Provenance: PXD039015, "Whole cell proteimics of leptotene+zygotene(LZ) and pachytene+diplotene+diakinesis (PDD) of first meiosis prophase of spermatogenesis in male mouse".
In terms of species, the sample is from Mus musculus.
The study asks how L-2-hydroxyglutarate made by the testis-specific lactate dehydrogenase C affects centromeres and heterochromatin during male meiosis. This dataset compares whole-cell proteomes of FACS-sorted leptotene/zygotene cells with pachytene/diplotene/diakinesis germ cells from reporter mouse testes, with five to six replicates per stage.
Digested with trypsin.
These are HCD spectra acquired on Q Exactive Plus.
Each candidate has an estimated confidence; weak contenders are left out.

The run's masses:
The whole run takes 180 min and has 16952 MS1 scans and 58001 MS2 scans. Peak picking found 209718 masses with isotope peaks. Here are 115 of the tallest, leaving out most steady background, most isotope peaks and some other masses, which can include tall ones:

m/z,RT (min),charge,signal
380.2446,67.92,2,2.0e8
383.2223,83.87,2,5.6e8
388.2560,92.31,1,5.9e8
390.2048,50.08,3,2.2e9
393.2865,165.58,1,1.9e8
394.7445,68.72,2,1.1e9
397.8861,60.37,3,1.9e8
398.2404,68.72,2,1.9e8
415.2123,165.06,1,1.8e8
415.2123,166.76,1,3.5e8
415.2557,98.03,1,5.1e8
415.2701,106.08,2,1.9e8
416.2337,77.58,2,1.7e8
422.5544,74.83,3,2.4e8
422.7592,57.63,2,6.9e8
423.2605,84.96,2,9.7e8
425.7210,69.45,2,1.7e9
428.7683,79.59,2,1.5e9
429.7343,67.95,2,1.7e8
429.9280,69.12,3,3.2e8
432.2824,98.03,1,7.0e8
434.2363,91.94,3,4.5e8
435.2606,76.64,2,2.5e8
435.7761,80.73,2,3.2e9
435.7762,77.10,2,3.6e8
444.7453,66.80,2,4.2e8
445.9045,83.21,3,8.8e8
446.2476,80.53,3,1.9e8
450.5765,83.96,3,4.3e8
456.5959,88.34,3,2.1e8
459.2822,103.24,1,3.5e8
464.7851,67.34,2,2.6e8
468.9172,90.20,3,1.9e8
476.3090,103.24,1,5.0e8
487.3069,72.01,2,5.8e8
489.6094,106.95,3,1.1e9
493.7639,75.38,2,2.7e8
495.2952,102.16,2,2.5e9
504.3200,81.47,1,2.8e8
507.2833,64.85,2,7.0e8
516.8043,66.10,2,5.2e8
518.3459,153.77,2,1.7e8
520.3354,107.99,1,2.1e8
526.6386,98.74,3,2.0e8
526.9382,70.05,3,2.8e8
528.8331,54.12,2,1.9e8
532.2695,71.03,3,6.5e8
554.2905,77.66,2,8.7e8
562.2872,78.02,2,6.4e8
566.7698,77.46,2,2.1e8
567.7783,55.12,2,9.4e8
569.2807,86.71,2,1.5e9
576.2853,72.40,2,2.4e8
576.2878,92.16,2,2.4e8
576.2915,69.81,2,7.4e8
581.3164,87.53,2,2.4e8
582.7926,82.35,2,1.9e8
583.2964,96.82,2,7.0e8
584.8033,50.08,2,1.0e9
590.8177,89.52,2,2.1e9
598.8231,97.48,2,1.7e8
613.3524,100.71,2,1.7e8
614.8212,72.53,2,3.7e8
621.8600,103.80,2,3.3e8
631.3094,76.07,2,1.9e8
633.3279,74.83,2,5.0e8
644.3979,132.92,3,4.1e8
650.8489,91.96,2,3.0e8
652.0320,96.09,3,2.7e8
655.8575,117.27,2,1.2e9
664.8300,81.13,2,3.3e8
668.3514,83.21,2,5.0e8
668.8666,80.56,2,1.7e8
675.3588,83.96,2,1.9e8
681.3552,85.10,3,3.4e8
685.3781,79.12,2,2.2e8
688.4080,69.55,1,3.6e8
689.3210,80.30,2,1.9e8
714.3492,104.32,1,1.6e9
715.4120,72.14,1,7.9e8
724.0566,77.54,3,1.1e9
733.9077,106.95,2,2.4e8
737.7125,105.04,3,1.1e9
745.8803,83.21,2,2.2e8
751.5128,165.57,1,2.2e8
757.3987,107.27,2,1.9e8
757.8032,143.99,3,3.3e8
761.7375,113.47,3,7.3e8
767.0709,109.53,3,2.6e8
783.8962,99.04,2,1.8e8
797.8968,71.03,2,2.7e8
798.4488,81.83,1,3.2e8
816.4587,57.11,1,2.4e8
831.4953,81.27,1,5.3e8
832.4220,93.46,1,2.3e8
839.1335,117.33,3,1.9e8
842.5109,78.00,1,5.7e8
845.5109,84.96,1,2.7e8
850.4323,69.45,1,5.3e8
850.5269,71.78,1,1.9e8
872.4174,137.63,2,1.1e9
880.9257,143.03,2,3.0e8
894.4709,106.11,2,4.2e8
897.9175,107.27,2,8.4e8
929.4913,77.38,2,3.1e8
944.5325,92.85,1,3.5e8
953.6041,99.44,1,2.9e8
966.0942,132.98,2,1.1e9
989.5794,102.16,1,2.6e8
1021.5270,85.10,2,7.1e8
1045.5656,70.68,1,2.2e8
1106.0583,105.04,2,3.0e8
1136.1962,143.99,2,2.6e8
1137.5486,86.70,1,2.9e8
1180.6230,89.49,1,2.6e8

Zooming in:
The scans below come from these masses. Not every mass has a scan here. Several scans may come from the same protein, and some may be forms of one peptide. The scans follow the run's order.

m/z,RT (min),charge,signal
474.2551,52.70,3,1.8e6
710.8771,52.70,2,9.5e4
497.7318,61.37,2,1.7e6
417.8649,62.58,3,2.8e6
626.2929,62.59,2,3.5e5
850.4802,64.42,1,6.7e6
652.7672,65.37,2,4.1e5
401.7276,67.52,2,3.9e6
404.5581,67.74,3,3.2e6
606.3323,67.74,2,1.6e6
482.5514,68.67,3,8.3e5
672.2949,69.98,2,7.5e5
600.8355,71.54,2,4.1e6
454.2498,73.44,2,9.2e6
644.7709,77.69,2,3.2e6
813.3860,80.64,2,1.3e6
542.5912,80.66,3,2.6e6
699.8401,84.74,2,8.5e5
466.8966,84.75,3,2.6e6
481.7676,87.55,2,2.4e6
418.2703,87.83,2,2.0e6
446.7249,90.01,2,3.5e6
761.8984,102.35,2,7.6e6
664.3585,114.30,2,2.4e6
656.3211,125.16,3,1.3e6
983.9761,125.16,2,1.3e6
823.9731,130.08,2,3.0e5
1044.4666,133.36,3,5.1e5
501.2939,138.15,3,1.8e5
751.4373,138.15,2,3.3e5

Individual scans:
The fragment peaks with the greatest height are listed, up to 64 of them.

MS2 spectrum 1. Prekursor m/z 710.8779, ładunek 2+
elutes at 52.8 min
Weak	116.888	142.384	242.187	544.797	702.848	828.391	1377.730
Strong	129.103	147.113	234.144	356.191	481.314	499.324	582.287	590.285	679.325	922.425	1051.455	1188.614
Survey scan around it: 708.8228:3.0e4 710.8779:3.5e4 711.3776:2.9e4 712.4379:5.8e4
Candidate peptides:
* KLKEPQDGSGFSK: 99%
Protein: Synaptonemal complex protein 2 (Sycp2, Q9CUU3)
Peak identities:
| m/z | ion |
|---|---|
| 147.113 | y1 |
| 234.144 | y2 |
| 582.287 | y6 |
| 922.425 | y9 |
| 590.285 | y11++ |
| 242.187 | b2 |
| 499.324 | b4 |
| 129.103 | y1-H2O |
| 481.314 | b4-H2O |

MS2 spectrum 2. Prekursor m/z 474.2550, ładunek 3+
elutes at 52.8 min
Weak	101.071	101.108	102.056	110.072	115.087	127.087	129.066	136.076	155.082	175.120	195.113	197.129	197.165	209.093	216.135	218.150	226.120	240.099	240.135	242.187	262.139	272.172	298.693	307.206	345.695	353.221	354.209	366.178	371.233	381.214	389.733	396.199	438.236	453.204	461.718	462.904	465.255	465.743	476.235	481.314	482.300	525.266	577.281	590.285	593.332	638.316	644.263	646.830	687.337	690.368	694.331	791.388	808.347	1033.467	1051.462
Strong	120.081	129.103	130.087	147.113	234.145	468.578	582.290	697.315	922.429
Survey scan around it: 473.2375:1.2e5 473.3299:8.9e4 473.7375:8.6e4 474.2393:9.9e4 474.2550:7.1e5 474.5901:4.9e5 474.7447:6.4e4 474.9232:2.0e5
The same neutral mass as scan 1, in a different charge state and at about the same time. The peaks in common include scan 1's b2, y1, y2, y6, y9 and y11++.
Candidate peptides:
* KLKEPQDGSGFSK: 99%
Protein: Synaptonemal complex protein 2 (Sycp2, Q9CUU3)
Peak identities:
| m/z | ion |
|---|---|
| 147.113 | y1 |
| 234.145 | y2 |
| 381.214 | y3 |
| 438.236 | y4 |
| 525.266 | y5 |
| 582.290 | y6 |
| 697.315 | y7 |
| 922.429 | y9 |
| 461.718 | y9++ |
| 1051.462 | y10 |
| 590.285 | y11++ |
| 646.830 | y12++ |
| 242.187 | b2 |
| 298.693 | b5++ |
| 129.103 | y1-H2O |
| 130.087 | y1-NH3 |
| 216.135 | y2-H2O |
| 808.347 | y8-NH3 |
| 453.204 | y9-NH3++ |
| 1033.467 | y10-H2O |
| 638.316 | y12-NH3++ |
| 481.314 | b4-H2O |
| 482.300 | b4-NH3 |
| 354.209 | b6-NH3++ |
| 101.108 | a1 |
| 468.578 | prec-NH3+++ |
| 226.120 | int PQ |
| 101.071 | immonium Q |
| 102.056 | immonium E |
| 120.081 | immonium F |

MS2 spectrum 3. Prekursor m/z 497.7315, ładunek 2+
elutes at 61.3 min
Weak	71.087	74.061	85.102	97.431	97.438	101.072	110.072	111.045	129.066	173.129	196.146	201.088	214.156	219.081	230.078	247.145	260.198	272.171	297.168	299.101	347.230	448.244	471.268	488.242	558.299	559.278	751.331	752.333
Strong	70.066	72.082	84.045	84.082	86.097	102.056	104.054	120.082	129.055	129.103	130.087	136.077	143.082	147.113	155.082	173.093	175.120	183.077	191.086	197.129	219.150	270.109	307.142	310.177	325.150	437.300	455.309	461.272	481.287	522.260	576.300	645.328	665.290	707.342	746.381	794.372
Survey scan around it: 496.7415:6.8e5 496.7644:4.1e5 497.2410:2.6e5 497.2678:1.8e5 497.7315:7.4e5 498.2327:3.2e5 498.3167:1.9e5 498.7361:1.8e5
Candidate peptides:
* EASMDNSLK: 99%
Protein: Synaptonemal complex protein 2 (Sycp2, Q9CUU3)
Peak identities:
| m/z | ion |
|---|---|
| 147.113 | y1 |
| 260.198 | y2 |
| 347.230 | y3 |
| 461.272 | y4 |
| 576.300 | y5 |
| 707.342 | y6 |
| 794.372 | y7 |
| 201.088 | b2 |
| 129.103 | y1-H2O |
| 130.087 | y1-NH3 |
| 559.278 | y5-NH3 |
| 183.077 | b2-H2O |
| 270.109 | b3-H2O |
| 102.056 | a1 |
| 173.093 | a2 |
| 84.045 | immonium E-H2O |
| 84.082 | immonium K-NH3 |
| 86.097 | immonium L/I |
| 104.054 | immonium M |

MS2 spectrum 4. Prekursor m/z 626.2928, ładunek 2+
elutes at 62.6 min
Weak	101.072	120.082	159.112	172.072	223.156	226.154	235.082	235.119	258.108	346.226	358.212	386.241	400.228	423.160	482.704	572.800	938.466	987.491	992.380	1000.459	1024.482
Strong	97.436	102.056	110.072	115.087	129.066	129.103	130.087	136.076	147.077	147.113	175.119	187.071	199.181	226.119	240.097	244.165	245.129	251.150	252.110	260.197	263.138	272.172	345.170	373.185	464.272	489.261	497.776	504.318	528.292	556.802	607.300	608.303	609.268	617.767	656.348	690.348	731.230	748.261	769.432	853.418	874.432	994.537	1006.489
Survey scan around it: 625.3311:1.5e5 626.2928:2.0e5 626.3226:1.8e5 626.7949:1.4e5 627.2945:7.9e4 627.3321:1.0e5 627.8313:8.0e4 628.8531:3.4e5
Candidate peptides:
* NHDEHDPFLK: 99%
Protein: Synaptonemal complex protein 2 (Sycp2, Q9CUU3)
Peak identities:
| m/z | ion |
|---|---|
| 147.113 | y1 |
| 260.197 | y2 |
| 504.318 | y4 |
| 1000.459 | y8 |
| 252.110 | b2 |
| 748.261 | b6 |
| 423.160 | b7++ |
| 992.380 | b8 |
| 129.103 | y1-H2O |
| 130.087 | y1-NH3 |
| 235.082 | b2-NH3 |
| 731.230 | b6-NH3 |
| 617.767 | prec-NH3++ |
| 358.212 | int PFL |
| 102.056 | immonium E |
| 110.072 | immonium H |
| 120.082 | immonium F |

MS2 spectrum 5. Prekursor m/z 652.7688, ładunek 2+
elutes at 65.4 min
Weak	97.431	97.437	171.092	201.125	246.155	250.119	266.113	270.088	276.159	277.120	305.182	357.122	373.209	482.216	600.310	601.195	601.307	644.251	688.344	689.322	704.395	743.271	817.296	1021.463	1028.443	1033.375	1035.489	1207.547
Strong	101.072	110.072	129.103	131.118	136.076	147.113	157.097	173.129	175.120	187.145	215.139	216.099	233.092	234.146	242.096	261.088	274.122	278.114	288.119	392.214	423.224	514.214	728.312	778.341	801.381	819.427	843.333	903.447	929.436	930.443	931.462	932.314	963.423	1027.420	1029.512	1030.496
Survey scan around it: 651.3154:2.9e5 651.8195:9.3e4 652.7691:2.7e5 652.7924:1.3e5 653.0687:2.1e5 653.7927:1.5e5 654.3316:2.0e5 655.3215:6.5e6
Candidate peptides:
* YNPSDSMM[+15.9949]STR: 45%
* YNPSDSM[+15.9949]MSTR: 45%
Protein: Synaptonemal complex protein 2 (Sycp2, Q9CUU3)
Peak identities under the best match:
| m/z | ion |
|---|---|
| 175.120 | y1 |
| 728.312 | y6 |
| 843.333 | y7 |
| 1027.420 | y9 |
| 514.214 | y9++ |
| 278.114 | b2 |
| 963.423 | y9-CH4SO |
| 482.216 | y9-CH4SO++ |
| 261.088 | b2-NH3 |
| 250.119 | a2 |
| 644.251 | prec-NH3++ |
| 136.076 | immonium Y |

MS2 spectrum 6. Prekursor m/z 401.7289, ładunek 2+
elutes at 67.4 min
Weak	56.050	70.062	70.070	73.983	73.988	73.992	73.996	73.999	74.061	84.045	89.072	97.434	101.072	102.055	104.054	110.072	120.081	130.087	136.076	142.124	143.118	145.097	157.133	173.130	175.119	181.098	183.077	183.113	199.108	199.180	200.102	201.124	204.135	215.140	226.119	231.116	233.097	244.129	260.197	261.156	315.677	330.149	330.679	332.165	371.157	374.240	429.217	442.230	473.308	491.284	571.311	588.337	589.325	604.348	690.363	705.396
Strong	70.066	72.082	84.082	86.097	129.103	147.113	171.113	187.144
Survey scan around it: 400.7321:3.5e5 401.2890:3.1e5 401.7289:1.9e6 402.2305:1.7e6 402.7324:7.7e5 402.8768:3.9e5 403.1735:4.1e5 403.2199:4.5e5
Candidate peptides:
* PTMVLNK: 99%
Protein: Synaptonemal complex protein 2 (Sycp2, Q9CUU3)
Peak identities:
| m/z | ion |
|---|---|
| 147.113 | y1 |
| 261.156 | y2 |
| 374.240 | y3 |
| 473.308 | y4 |
| 604.348 | y5 |
| 705.396 | y6 |
| 199.108 | b2 |
| 330.149 | b3 |
| 429.217 | b4 |
| 129.103 | y1-H2O |
| 130.087 | y1-NH3 |
| 244.129 | y2-NH3 |
| 181.098 | b2-H2O |
| 171.113 | a2 |
| 231.116 | int MV |
| 233.097 | int TM |
| 332.165 | int TMV |
| 70.066 | immonium P |
| 72.082 | immonium V |
| 74.061 | immonium T |
| 84.082 | immonium K-NH3 |
| 86.097 | immonium L/I |
| 104.054 | immonium M |

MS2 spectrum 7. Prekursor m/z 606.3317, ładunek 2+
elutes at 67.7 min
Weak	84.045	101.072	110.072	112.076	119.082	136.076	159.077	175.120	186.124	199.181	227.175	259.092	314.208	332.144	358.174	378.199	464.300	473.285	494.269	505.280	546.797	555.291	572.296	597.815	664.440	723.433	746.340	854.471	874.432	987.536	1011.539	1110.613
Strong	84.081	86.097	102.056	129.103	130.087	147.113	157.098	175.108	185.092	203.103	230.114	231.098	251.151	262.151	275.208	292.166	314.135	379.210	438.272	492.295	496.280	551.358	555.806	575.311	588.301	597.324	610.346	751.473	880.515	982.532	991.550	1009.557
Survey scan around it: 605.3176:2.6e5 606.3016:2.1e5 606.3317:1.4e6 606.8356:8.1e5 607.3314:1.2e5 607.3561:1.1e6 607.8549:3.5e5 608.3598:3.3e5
Candidate peptides:
* TTEESLIYKK: 99%
Protein: Synaptonemal complex protein 2 (Sycp2, Q9CUU3)
Peak identities:
| m/z | ion |
|---|---|
| 147.113 | y1 |
| 275.208 | y2 |
| 438.272 | y3 |
| 551.358 | y4 |
| 664.440 | y5 |
| 751.473 | y6 |
| 880.515 | y7 |
| 1009.557 | y8 |
| 505.280 | y8++ |
| 1110.613 | y9 |
| 555.806 | y9++ |
| 203.103 | b2 |
| 332.144 | b3 |
| 129.103 | y1-H2O |
| 130.087 | y1-NH3 |
| 991.550 | y8-H2O |
| 496.280 | y8-H2O++ |
| 546.797 | y9-H2O++ |
| 185.092 | b2-H2O |
| 314.135 | b3-H2O |
| 175.108 | a2 |
| 597.324 | prec-H2O++ |
| 597.815 | prec-NH3++ |
| 199.181 | int LI-CO |
| 227.175 | int LI |
| 231.098 | int TE |
| 259.092 | int EE |
| 292.166 | int YK |
| 314.208 | int SLI |
| 84.045 | immonium E-H2O |
| 84.081 | immonium K-NH3 |
| 86.097 | immonium L/I |
| 102.056 | immonium E |
| 136.076 | immonium Y |

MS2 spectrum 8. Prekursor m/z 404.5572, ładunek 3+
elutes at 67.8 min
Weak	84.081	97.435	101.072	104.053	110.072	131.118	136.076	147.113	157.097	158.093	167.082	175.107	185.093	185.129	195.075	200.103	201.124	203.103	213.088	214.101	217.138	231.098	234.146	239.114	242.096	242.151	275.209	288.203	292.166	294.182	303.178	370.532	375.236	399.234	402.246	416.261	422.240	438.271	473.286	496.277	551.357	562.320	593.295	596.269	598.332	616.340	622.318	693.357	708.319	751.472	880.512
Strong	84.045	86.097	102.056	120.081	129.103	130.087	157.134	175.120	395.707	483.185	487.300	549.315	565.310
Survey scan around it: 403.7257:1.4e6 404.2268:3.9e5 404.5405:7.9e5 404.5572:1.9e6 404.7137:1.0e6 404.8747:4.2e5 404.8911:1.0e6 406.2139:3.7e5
The same neutral mass as scan 7, in a different charge state and at about the same time. Shared peaks include that scan's b2, y1, y2, y3, y4, y6 and y7.
Candidate peptides:
* TTEESLIYKK: 99%
Protein: Synaptonemal complex protein 2 (Sycp2, Q9CUU3)
Peak identities:
| m/z | ion |
|---|---|
| 147.113 | y1 |
| 275.209 | y2 |
| 438.271 | y3 |
| 551.357 | y4 |
| 751.472 | y6 |
| 880.512 | y7 |
| 203.103 | b2 |
| 129.103 | y1-H2O |
| 130.087 | y1-NH3 |
| 496.277 | y8-H2O++ |
| 185.093 | b2-H2O |
| 175.107 | a2 |
| 84.045 | immonium E-H2O |
| 84.081 | immonium K-NH3 |
| 86.097 | immonium L/I |
| 102.056 | immonium E |
| 136.076 | immonium Y |

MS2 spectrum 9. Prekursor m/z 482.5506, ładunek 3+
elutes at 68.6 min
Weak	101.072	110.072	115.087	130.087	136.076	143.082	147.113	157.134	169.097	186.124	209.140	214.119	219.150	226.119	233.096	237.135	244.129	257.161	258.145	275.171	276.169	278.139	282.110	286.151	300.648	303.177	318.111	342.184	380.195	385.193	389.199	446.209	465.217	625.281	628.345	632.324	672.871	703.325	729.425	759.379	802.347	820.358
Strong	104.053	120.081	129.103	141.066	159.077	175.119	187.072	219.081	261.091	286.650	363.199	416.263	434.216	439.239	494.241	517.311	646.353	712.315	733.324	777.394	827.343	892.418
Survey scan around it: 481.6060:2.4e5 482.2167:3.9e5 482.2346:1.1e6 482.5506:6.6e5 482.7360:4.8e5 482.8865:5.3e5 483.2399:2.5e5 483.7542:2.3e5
Candidate peptides:
* RYNPSDSMMSTR picked at isotope +1: 99%
Protein: Synaptonemal complex protein 2 (Sycp2, Q9CUU3)
Peak identities:
| m/z | ion |
|---|---|
| 175.119 | y1 |
| 276.169 | y2 |
| 363.199 | y3 |
| 494.241 | y4 |
| 625.281 | y5 |
| 712.315 | y6 |
| 827.343 | y7 |
| 434.216 | b3 |
| 733.324 | b6 |
| 820.358 | b7 |
| 300.648 | b5-H2O++ |
| 802.347 | b7-H2O |
| 104.053 | immonium M |
| 136.076 | immonium Y |

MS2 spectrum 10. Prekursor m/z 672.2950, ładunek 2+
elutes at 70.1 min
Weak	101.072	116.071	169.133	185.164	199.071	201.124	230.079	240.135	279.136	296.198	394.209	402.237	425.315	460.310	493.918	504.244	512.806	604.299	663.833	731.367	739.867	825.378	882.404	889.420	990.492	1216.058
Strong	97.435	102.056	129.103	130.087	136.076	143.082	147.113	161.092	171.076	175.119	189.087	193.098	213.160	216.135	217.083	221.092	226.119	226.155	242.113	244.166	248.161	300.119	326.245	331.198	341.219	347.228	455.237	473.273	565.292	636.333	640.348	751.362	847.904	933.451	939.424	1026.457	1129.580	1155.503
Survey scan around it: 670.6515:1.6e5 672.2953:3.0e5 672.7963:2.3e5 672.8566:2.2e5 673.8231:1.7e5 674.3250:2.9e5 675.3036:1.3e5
Candidate peptides:
* TSESGMDYAASPK: 99%
Protein: Synaptonemal complex protein 2 (Sycp2, Q9CUU3)
Peak identities:
| m/z | ion |
|---|---|
| 147.113 | y1 |
| 244.166 | y2 |
| 331.198 | y3 |
| 402.237 | y4 |
| 473.273 | y5 |
| 636.333 | y6 |
| 751.362 | y7 |
| 882.404 | y8 |
| 939.424 | y9 |
| 1026.457 | y10 |
| 1155.503 | y11 |
| 189.087 | b2 |
| 129.103 | y1-H2O |
| 130.087 | y1-NH3 |
| 226.155 | y2-H2O |
| 171.076 | b2-H2O |
| 300.119 | b3-H2O |
| 161.092 | a2 |
| 102.056 | immonium E |
| 136.076 | immonium Y |

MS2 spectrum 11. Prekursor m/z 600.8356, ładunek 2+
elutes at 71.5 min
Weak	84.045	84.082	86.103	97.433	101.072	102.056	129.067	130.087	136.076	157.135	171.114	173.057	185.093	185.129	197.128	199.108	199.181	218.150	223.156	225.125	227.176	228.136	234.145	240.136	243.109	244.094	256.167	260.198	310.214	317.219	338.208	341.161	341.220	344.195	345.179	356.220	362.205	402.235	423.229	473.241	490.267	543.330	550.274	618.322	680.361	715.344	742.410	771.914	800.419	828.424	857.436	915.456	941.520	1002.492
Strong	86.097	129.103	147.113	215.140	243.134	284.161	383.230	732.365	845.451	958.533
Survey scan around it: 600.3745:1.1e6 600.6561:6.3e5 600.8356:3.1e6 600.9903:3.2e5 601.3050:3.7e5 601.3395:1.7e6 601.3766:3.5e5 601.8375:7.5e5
Candidate peptides:
* EIILNQQQSK: 99%
Protein: Synaptonemal complex protein 2 (Sycp2, Q9CUU3)
Peak identities:
| m/z | ion |
|---|---|
| 147.113 | y1 |
| 234.145 | y2 |
| 362.205 | y3 |
| 490.267 | y4 |
| 618.322 | y5 |
| 732.365 | y6 |
| 845.451 | y7 |
| 423.229 | y7++ |
| 958.533 | y8 |
| 243.134 | b2 |
| 356.220 | b3 |
| 129.103 | y1-H2O |
| 130.087 | y1-NH3 |
| 344.195 | y3-H2O |
| 345.179 | y3-NH3 |
| 473.241 | y4-NH3 |
| 715.344 | y6-NH3 |
| 828.424 | y7-NH3 |
| 225.125 | b2-H2O |
| 338.208 | b3-H2O |
| 102.056 | a1 |
| 215.140 | a2 |
| 199.181 | int II-CO |
| 227.176 | int II |
| 228.136 | int LN |
| 243.109 | int NQ |
| 341.220 | int ILN |
| 84.045 | immonium E-H2O |
| 84.082 | immonium K-NH3 |
| 86.097 | immonium L/I |
| 101.072 | immonium Q |

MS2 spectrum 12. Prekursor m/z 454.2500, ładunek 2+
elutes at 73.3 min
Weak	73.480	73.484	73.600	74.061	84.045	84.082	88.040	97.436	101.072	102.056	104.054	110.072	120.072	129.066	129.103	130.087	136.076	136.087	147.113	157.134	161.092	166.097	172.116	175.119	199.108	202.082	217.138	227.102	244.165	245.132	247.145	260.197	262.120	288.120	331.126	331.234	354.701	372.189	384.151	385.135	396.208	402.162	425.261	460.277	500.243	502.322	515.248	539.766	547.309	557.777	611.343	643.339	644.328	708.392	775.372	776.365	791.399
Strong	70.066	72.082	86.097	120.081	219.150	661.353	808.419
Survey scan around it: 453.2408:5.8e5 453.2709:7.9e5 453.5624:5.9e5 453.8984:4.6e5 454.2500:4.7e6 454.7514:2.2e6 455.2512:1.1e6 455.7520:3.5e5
Candidate peptides:
* VFNSEALK: 99%
Protein: Synaptonemal complex protein 2 (Sycp2, Q9CUU3)
Peak identities:
| m/z | ion |
|---|---|
| 147.113 | y1 |
| 260.197 | y2 |
| 331.234 | y3 |
| 460.277 | y4 |
| 547.309 | y5 |
| 661.353 | y6 |
| 808.419 | y7 |
| 247.145 | b2 |
| 129.103 | y1-H2O |
| 130.087 | y1-NH3 |
| 643.339 | y6-H2O |
| 644.328 | y6-NH3 |
| 791.399 | y7-NH3 |
| 219.150 | a2 |
| 202.082 | int NS |
| 262.120 | int FN |
| 288.120 | int SEA |
| 331.126 | int NSE |
| 402.162 | int NSEA |
| 72.082 | immonium V |
| 84.045 | immonium E-H2O |
| 84.082 | immonium K-NH3 |
| 86.097 | immonium L/I |
| 102.056 | immonium E |
| 120.081 | immonium F |

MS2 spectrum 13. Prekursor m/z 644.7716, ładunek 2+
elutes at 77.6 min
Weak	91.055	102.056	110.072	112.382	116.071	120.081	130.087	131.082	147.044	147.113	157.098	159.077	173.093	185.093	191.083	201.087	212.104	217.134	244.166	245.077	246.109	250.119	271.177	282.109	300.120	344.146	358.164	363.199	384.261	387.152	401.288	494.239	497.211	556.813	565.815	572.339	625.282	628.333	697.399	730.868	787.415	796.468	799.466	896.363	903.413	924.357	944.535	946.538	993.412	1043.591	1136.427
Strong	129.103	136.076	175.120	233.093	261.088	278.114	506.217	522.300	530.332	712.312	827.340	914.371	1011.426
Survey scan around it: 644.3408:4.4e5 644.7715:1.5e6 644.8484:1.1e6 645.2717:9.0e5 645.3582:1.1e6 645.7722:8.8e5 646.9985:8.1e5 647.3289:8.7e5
Candidate peptides:
* YNPSDSMMSTR: 99%
Protein: Synaptonemal complex protein 2 (Sycp2, Q9CUU3)
Peak identities:
| m/z | ion |
|---|---|
| 175.120 | y1 |
| 363.199 | y3 |
| 494.239 | y4 |
| 625.282 | y5 |
| 712.312 | y6 |
| 827.340 | y7 |
| 914.371 | y8 |
| 1011.426 | y9 |
| 506.217 | y9++ |
| 278.114 | b2 |
| 896.363 | y8-H2O |
| 993.412 | y9-H2O |
| 497.211 | y9-H2O++ |
| 261.088 | b2-NH3 |
| 250.119 | a2 |
| 157.098 | int PS-CO |
| 185.093 | int PS |
| 212.104 | int NP |
| 282.109 | int PSD-H2O |
| 300.120 | int PSD |
| 387.152 | int PSDS |
| 136.076 | immonium Y |
Probably mixed in: SASPFNLAEKPK (2+, m/z 644.85): y1 147.113, b2 159.077, y2 244.166, b3 246.109, y5 572.339, y7 799.466, y8 946.538, y9 1043.591

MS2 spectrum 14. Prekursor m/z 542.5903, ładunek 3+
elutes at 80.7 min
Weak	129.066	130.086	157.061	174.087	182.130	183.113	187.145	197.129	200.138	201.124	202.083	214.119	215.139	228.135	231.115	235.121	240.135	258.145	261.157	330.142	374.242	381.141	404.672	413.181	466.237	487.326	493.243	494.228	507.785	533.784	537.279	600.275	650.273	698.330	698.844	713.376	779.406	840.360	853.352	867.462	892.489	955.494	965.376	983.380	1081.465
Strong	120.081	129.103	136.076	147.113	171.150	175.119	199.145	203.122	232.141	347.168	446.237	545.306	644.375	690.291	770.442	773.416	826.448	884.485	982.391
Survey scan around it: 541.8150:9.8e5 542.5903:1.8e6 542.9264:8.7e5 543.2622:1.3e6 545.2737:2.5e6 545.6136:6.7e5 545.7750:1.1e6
Candidate peptides:
* NSMKNDYEVVVDGR: 90%
Protein: Synaptonemal complex protein 2 (Sycp2, Q9CUU3)
Peak identities:
| m/z | ion |
|---|---|
| 175.119 | y1 |
| 232.141 | y2 |
| 347.168 | y3 |
| 174.087 | y3++ |
| 446.237 | y4 |
| 545.306 | y5 |
| 644.375 | y6 |
| 773.416 | y7 |
| 202.083 | b2 |
| 231.115 | b4++ |
| 690.291 | b6 |
| 853.352 | b7 |
| 982.391 | b8 |
| 1081.465 | b9 |
| 330.142 | y3-NH3 |
| 965.376 | b8-NH3 |
| 136.076 | immonium Y |
Probably mixed in: VVNGPEILNK (2+, m/z 541.82): y1 147.113, b2 199.145, y2 261.157, y3 374.242, y4 487.326, y7 770.442, y8 884.485

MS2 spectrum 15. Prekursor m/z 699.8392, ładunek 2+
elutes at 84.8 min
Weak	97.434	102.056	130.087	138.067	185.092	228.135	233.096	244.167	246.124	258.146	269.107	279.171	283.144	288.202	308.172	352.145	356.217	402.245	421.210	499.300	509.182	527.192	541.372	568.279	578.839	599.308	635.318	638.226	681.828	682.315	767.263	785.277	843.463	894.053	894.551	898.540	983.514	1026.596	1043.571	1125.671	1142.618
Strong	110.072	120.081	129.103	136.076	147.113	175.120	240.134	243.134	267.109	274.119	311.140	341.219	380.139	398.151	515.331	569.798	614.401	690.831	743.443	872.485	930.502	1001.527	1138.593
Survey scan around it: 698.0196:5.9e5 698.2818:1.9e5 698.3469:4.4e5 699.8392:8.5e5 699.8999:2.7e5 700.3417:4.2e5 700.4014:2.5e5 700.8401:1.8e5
Candidate peptides:
* EMHEEEVLNIR: 99%
Protein: Synaptonemal complex protein 2 (Sycp2, Q9CUU3)
Peak identities:
| m/z | ion |
|---|---|
| 175.120 | y1 |
| 288.202 | y2 |
| 402.245 | y3 |
| 515.331 | y4 |
| 614.401 | y5 |
| 743.443 | y6 |
| 872.485 | y7 |
| 1001.527 | y8 |
| 1138.593 | y9 |
| 569.798 | y9++ |
| 635.318 | y10++ |
| 398.151 | b3 |
| 527.192 | b4 |
| 785.277 | b6 |
| 983.514 | y8-H2O |
| 380.139 | b3-H2O |
| 509.182 | b4-H2O |
| 638.226 | b5-H2O |
| 767.263 | b6-H2O |
| 102.056 | a1 |
| 233.096 | a2 |
| 690.831 | prec-H2O++ |
| 228.135 | int LN |
| 267.109 | int HE |
| 269.107 | int MH |
| 341.219 | int LNI |
| 110.072 | immonium H |

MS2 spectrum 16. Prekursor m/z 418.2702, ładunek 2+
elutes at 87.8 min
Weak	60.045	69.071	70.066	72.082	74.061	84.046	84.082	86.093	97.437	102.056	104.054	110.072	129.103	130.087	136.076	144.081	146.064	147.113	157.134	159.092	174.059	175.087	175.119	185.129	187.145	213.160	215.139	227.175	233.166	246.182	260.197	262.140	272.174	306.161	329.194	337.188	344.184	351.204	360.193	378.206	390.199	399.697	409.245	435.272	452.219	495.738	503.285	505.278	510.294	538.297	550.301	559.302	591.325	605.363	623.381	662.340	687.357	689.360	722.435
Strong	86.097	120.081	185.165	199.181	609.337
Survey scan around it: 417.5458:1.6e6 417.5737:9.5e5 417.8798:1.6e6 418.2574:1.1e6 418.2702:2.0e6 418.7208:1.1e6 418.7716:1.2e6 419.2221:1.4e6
Candidate peptides:
* LVLTYVK: 99%
Protein: Cation-independent mannose-6-phosphate receptor (Igf2r, Q07113)
Peak identities:
| m/z | ion |
|---|---|
| 147.113 | y1 |
| 246.182 | y2 |
| 409.245 | y3 |
| 510.294 | y4 |
| 623.381 | y5 |
| 213.160 | b2 |
| 129.103 | y1-H2O |
| 130.087 | y1-NH3 |
| 605.363 | y5-H2O |
| 185.165 | a2 |
| 187.145 | int LT-CO |
| 215.139 | int LT |
| 360.193 | int LTY-H2O |
| 378.206 | int LTY |
| 72.082 | immonium V |
| 74.061 | immonium T |
| 84.082 | immonium K-NH3 |
| 86.097 | immonium L/I |
| 136.076 | immonium Y |

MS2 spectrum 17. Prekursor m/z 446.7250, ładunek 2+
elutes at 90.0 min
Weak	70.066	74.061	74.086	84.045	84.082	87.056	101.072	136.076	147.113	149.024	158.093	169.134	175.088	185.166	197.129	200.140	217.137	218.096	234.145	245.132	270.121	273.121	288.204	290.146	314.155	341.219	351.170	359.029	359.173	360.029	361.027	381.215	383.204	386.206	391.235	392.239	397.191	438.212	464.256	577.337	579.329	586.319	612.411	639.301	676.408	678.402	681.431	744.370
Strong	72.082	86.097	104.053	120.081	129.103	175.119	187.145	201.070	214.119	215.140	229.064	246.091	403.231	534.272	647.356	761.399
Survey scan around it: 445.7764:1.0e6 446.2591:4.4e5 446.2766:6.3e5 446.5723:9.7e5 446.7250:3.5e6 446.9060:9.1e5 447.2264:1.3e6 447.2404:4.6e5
Candidate peptides:
* MNLMLDR: 99%
Protein: Synaptonemal complex protein 2 (Sycp2, Q9CUU3)
Peak identities:
| m/z | ion |
|---|---|
| 175.119 | y1 |
| 290.146 | y2 |
| 403.231 | y3 |
| 534.272 | y4 |
| 647.356 | y5 |
| 761.399 | y6 |
| 246.091 | b2 |
| 359.173 | b3 |
| 158.093 | y1-NH3 |
| 273.121 | y2-NH3 |
| 386.206 | y3-NH3 |
| 744.370 | y6-NH3 |
| 229.064 | b2-NH3 |
| 218.096 | a2 |
| 438.212 | prec-NH3++ |
| 217.137 | int LM-CO |
| 245.132 | int LM |
| 86.097 | immonium L/I |
| 87.056 | immonium N |
| 104.053 | immonium M |

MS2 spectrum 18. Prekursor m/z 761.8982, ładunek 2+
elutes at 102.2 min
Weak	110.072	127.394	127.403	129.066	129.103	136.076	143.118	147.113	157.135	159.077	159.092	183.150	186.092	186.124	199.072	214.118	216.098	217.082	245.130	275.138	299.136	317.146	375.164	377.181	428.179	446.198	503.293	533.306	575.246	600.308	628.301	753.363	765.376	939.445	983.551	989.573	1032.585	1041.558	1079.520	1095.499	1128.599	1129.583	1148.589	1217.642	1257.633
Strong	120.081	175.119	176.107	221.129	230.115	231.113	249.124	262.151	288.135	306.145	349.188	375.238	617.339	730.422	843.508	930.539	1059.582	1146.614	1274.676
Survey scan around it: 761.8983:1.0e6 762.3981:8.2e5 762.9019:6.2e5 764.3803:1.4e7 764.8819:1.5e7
Candidate peptides:
* FTGASESLINQISR: 99%
Protein: Synaptonemal complex protein 2 (Sycp2, Q9CUU3)
Peak identities:
| m/z | ion |
|---|---|
| 175.119 | y1 |
| 262.151 | y2 |
| 375.238 | y3 |
| 503.293 | y4 |
| 617.339 | y5 |
| 730.422 | y6 |
| 843.508 | y7 |
| 930.539 | y8 |
| 1059.582 | y9 |
| 1146.614 | y10 |
| 1217.642 | y11 |
| 1274.676 | y12 |
| 249.124 | b2 |
| 306.145 | b3 |
| 377.181 | b4 |
| 600.308 | y5-NH3 |
| 1128.599 | y10-H2O |
| 1129.583 | y10-NH3 |
| 231.113 | b2-H2O |
| 288.135 | b3-H2O |
| 575.246 | b6-H2O |
| 221.129 | a2 |
| 349.188 | a4 |
| 129.066 | int GA |
| 159.077 | int TG |
| 199.072 | int SE-H2O |
| 216.098 | int GAS |
| 217.082 | int SE |
| 230.115 | int TGA |
| 317.146 | int TGAS |
| 120.081 | immonium F |

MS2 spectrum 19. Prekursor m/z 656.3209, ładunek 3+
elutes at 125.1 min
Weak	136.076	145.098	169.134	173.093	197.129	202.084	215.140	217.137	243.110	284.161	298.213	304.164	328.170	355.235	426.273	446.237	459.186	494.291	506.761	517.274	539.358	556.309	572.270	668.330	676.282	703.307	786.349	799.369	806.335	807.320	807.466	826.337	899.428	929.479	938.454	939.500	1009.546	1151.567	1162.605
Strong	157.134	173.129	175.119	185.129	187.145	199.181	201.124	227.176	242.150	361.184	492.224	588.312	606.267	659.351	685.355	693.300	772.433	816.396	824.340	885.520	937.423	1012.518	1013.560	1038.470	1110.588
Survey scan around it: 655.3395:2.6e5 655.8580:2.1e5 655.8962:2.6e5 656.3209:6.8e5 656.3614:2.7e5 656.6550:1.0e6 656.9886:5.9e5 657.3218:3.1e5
Candidate peptides:
* ILSNQEMLTLMSNMGER: 99%
Protein: Synaptonemal complex protein 2 (Sycp2, Q9CUU3)
Peak identities:
| m/z | ion |
|---|---|
| 175.119 | y1 |
| 304.164 | y2 |
| 361.184 | y3 |
| 492.224 | y4 |
| 606.267 | y5 |
| 693.300 | y6 |
| 824.340 | y7 |
| 937.423 | y8 |
| 1038.470 | y9 |
| 1151.567 | y10 |
| 227.176 | b2 |
| 556.309 | b5 |
| 685.355 | b6 |
| 816.396 | b7 |
| 929.479 | b8 |
| 806.335 | y7-H2O |
| 807.320 | y7-NH3 |
| 668.330 | b6-NH3 |
| 799.369 | b7-NH3 |
| 1012.518 | b9-H2O |
| 199.181 | a2 |
| 173.129 | int LS-CO |
| 187.145 | int LT-CO |
| 197.129 | int LT-H2O |
| 201.124 | int LS |
| 202.084 | int SN |
| 215.140 | int LT |
| 243.110 | int NQ |
| 459.186 | int SNQE |

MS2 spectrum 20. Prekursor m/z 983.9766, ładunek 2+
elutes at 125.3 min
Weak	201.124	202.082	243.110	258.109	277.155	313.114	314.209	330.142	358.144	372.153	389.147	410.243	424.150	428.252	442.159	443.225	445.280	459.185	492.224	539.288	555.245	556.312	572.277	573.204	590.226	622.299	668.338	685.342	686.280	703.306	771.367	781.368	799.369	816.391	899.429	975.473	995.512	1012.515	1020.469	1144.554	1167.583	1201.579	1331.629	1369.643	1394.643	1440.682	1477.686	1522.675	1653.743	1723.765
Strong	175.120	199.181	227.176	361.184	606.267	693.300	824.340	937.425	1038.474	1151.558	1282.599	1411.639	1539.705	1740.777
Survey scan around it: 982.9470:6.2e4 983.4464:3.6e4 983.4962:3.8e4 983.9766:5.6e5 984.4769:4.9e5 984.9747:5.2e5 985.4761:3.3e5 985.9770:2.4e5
Same neutral mass as scan 19, in a different charge state and at about the same time. Recurring here: that scan's y3, y4, y5, y6, y7, y8, y9 and y10.
Candidate peptides:
* ILSNQEMLTLMSNMGER: 99%
Protein: Synaptonemal complex protein 2 (Sycp2, Q9CUU3)
Peak identities:
| m/z | ion |
|---|---|
| 175.120 | y1 |
| 361.184 | y3 |
| 492.224 | y4 |
| 606.267 | y5 |
| 693.300 | y6 |
| 824.340 | y7 |
| 937.425 | y8 |
| 1038.474 | y9 |
| 1151.558 | y10 |
| 1282.599 | y11 |
| 1411.639 | y12 |
| 1539.705 | y13 |
| 1653.743 | y14 |
| 1740.777 | y15 |
| 227.176 | b2 |
| 314.209 | b3 |
| 428.252 | b4 |
| 556.312 | b5 |
| 816.391 | b7 |
| 1020.469 | y9-H2O |
| 1522.675 | y13-NH3 |
| 1723.765 | y15-NH3 |
| 410.243 | b4-H2O |
| 539.288 | b5-NH3 |
| 799.369 | b7-NH3 |
| 1012.515 | b9-H2O |
| 199.181 | a2 |
| 201.124 | int LS |
| 202.082 | int SN |
| 243.110 | int NQ |
| 258.109 | int QE |
| 330.142 | int SNQ |
| 372.153 | int NQE |
| 389.147 | int QEM |
| 443.225 | int LSNQ |
| 459.185 | int SNQE |

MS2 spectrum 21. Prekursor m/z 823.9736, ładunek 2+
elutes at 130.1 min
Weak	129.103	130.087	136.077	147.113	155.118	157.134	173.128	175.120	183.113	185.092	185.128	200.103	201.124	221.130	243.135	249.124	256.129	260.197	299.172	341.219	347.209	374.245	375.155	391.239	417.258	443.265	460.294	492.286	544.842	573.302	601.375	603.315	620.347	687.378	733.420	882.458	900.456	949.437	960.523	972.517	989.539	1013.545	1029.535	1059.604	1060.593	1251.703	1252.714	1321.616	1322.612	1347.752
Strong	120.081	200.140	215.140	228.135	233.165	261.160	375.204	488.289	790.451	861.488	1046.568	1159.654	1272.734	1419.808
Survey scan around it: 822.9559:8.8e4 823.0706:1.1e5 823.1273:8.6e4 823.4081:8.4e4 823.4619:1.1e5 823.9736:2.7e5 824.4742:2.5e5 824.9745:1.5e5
Candidate peptides:
* NIFILGQAGLQTMIK: 99%
Protein: Synaptonemal complex protein 2 (Sycp2, Q9CUU3)
Peak identities:
| m/z | ion |
|---|---|
| 147.113 | y1 |
| 260.197 | y2 |
| 391.239 | y3 |
| 492.286 | y4 |
| 620.347 | y5 |
| 790.451 | y7 |
| 861.488 | y8 |
| 989.539 | y9 |
| 1046.568 | y10 |
| 1159.654 | y11 |
| 1272.734 | y12 |
| 1419.808 | y13 |
| 228.135 | b2 |
| 375.204 | b3 |
| 488.289 | b4 |
| 601.375 | b5 |
| 129.103 | y1-H2O |
| 130.087 | y1-NH3 |
| 603.315 | y5-NH3 |
| 972.517 | y9-NH3 |
| 1029.535 | y10-NH3 |
| 200.140 | a2 |
| 347.209 | a3 |
| 460.294 | a4 |
| 200.103 | int QA |
| 233.165 | int IF-CO |
| 261.160 | int IF |
| 299.172 | int LGQ |
| 374.245 | int IFI |
| 120.081 | immonium F |

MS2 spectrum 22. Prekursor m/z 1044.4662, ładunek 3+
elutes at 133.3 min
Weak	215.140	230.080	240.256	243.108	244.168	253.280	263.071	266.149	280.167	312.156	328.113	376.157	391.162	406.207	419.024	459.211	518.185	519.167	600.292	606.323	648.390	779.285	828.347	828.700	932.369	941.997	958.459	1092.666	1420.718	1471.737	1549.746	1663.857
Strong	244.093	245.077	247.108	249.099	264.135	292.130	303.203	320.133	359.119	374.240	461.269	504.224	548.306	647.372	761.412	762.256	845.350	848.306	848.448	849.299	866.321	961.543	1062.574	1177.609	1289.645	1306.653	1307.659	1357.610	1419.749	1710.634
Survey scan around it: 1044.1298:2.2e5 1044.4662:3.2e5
Candidate peptides:
* QYEDNESPDQNFNEIEDTLSNVSSAVGK picked at isotope +2: 50%
* QYEDNESPDQN[+0.9840]FNEIEDTLSNVSSAVGK picked at isotope +1: 25%
* QYEDNESPDQNFN[+0.9840]EIEDTLSNVSSAVGK picked at isotope +1: 15%
* QYEDNESPDQ[+0.9840]NFNEIEDTLSNVSSAVGK picked at isotope +1: 5%
Protein: Synaptonemal complex protein 2 (Sycp2, Q9CUU3)
Peak identities under the best match:
| m/z | ion |
|---|---|
| 303.203 | y3 |
| 374.240 | y4 |
| 461.269 | y5 |
| 548.306 | y6 |
| 647.372 | y7 |
| 761.412 | y8 |
| 848.448 | y9 |
| 961.543 | y10 |
| 1062.574 | y11 |
| 1177.609 | y12 |
| 1306.653 | y13 |
| 1419.749 | y14 |
| 292.130 | b2 |
| 779.285 | b6 |
| 866.321 | b7 |
| 518.185 | b4-H2O |
| 519.167 | b4-NH3 |
| 762.256 | b6-NH3 |
| 848.306 | b7-H2O |
| 849.299 | b7-NH3 |
| 264.135 | a2 |
| 215.140 | int TL |
| 243.108 | int QN |
| 244.093 | int NE |
| 245.077 | int ED |
| 359.119 | int EDN |
| 391.162 | int FNE |
| 459.211 | int IEDT |
| 504.224 | int QNFN |
| 1307.659 | y13 13C |

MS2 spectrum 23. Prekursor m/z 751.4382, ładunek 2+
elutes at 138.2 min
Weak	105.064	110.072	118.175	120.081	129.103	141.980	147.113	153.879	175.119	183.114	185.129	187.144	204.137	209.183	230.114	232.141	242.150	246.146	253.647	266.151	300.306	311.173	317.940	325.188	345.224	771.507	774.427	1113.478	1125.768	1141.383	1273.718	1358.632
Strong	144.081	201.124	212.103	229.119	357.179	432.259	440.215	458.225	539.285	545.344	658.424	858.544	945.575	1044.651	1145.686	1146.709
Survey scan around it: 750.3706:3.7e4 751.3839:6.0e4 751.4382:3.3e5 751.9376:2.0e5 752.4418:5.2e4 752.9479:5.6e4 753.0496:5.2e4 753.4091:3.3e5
Candidate peptides:
* DIQTVSSILISIGR: 99%
Protein: Synaptonemal complex protein 2 (Sycp2, Q9CUU3)
Peak identities:
| m/z | ion |
|---|---|
| 175.119 | y1 |
| 232.141 | y2 |
| 345.224 | y3 |
| 432.259 | y4 |
| 545.344 | y5 |
| 658.424 | y6 |
| 771.507 | y7 |
| 858.544 | y8 |
| 945.575 | y9 |
| 1044.651 | y10 |
| 1145.686 | y11 |
| 229.119 | b2 |
| 357.179 | b3 |
| 458.225 | b4 |
| 440.215 | b4-H2O |
| 539.285 | b5-H2O |
| 201.124 | a2 |
| 212.103 | int QT-H2O |
| 230.114 | int QT |
| 242.150 | int IQ |

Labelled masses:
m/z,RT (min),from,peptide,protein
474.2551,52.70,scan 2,KLKEPQDGSGFSK,Sycp2
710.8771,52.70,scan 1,KLKEPQDGSGFSK,Sycp2
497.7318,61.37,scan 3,EASMDNSLK,Sycp2
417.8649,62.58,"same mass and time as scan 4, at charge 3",NHDEHDPFLK,Sycp2
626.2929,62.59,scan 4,NHDEHDPFLK,Sycp2
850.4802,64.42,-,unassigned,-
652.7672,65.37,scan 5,YNPSDSMM[+15.9949]STR (site uncertain),Sycp2
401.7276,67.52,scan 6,PTMVLNK,Sycp2
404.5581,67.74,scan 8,TTEESLIYKK,Sycp2
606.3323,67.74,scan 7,TTEESLIYKK,Sycp2
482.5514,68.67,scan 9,RYNPSDSMMSTR picked at isotope +1,Sycp2
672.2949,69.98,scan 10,TSESGMDYAASPK,Sycp2
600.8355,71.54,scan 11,EIILNQQQSK,Sycp2
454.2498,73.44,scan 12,VFNSEALK,Sycp2
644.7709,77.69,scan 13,YNPSDSMMSTR,Sycp2
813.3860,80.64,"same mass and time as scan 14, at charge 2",NSMKNDYEVVVDGR,Sycp2
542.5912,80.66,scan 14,NSMKNDYEVVVDGR,Sycp2
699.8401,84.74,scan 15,EMHEEEVLNIR,Sycp2
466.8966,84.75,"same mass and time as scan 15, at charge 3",EMHEEEVLNIR,Sycp2
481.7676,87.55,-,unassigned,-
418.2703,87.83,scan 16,LVLTYVK,Igf2r
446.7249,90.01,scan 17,MNLMLDR,Sycp2
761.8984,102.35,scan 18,FTGASESLINQISR,Sycp2
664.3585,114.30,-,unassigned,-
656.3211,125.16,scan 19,ILSNQEMLTLMSNMGER,Sycp2
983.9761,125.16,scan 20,ILSNQEMLTLMSNMGER,Sycp2
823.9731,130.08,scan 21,NIFILGQAGLQTMIK,Sycp2
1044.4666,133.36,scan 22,QYEDNESPDQNFNEIEDTLSNVSSAVGK picked at isotope +2 (uncertain),Sycp2
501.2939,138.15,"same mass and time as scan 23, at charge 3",DIQTVSSILISIGR,Sycp2
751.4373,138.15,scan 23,DIQTVSSILISIGR,Sycp2

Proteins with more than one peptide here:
- Scans 1, 2, 3, 4, 5, 6, 7, 8, 9, 10, 11, 12, 13, 14, 15, 17, 18, 19, 20, 21, 22 and 23: 18 peptides of Synaptonemal complex protein 2 (Sycp2, Q9CUU3). These scans cover residues 62-75, 79-93, 109-118, 176-182, 190-206, 517-529, 556-583, 716-725, 780-818, 877-885, 889-898, 968-988, 1049-1056 and 1475-1485 of its 1500 residues.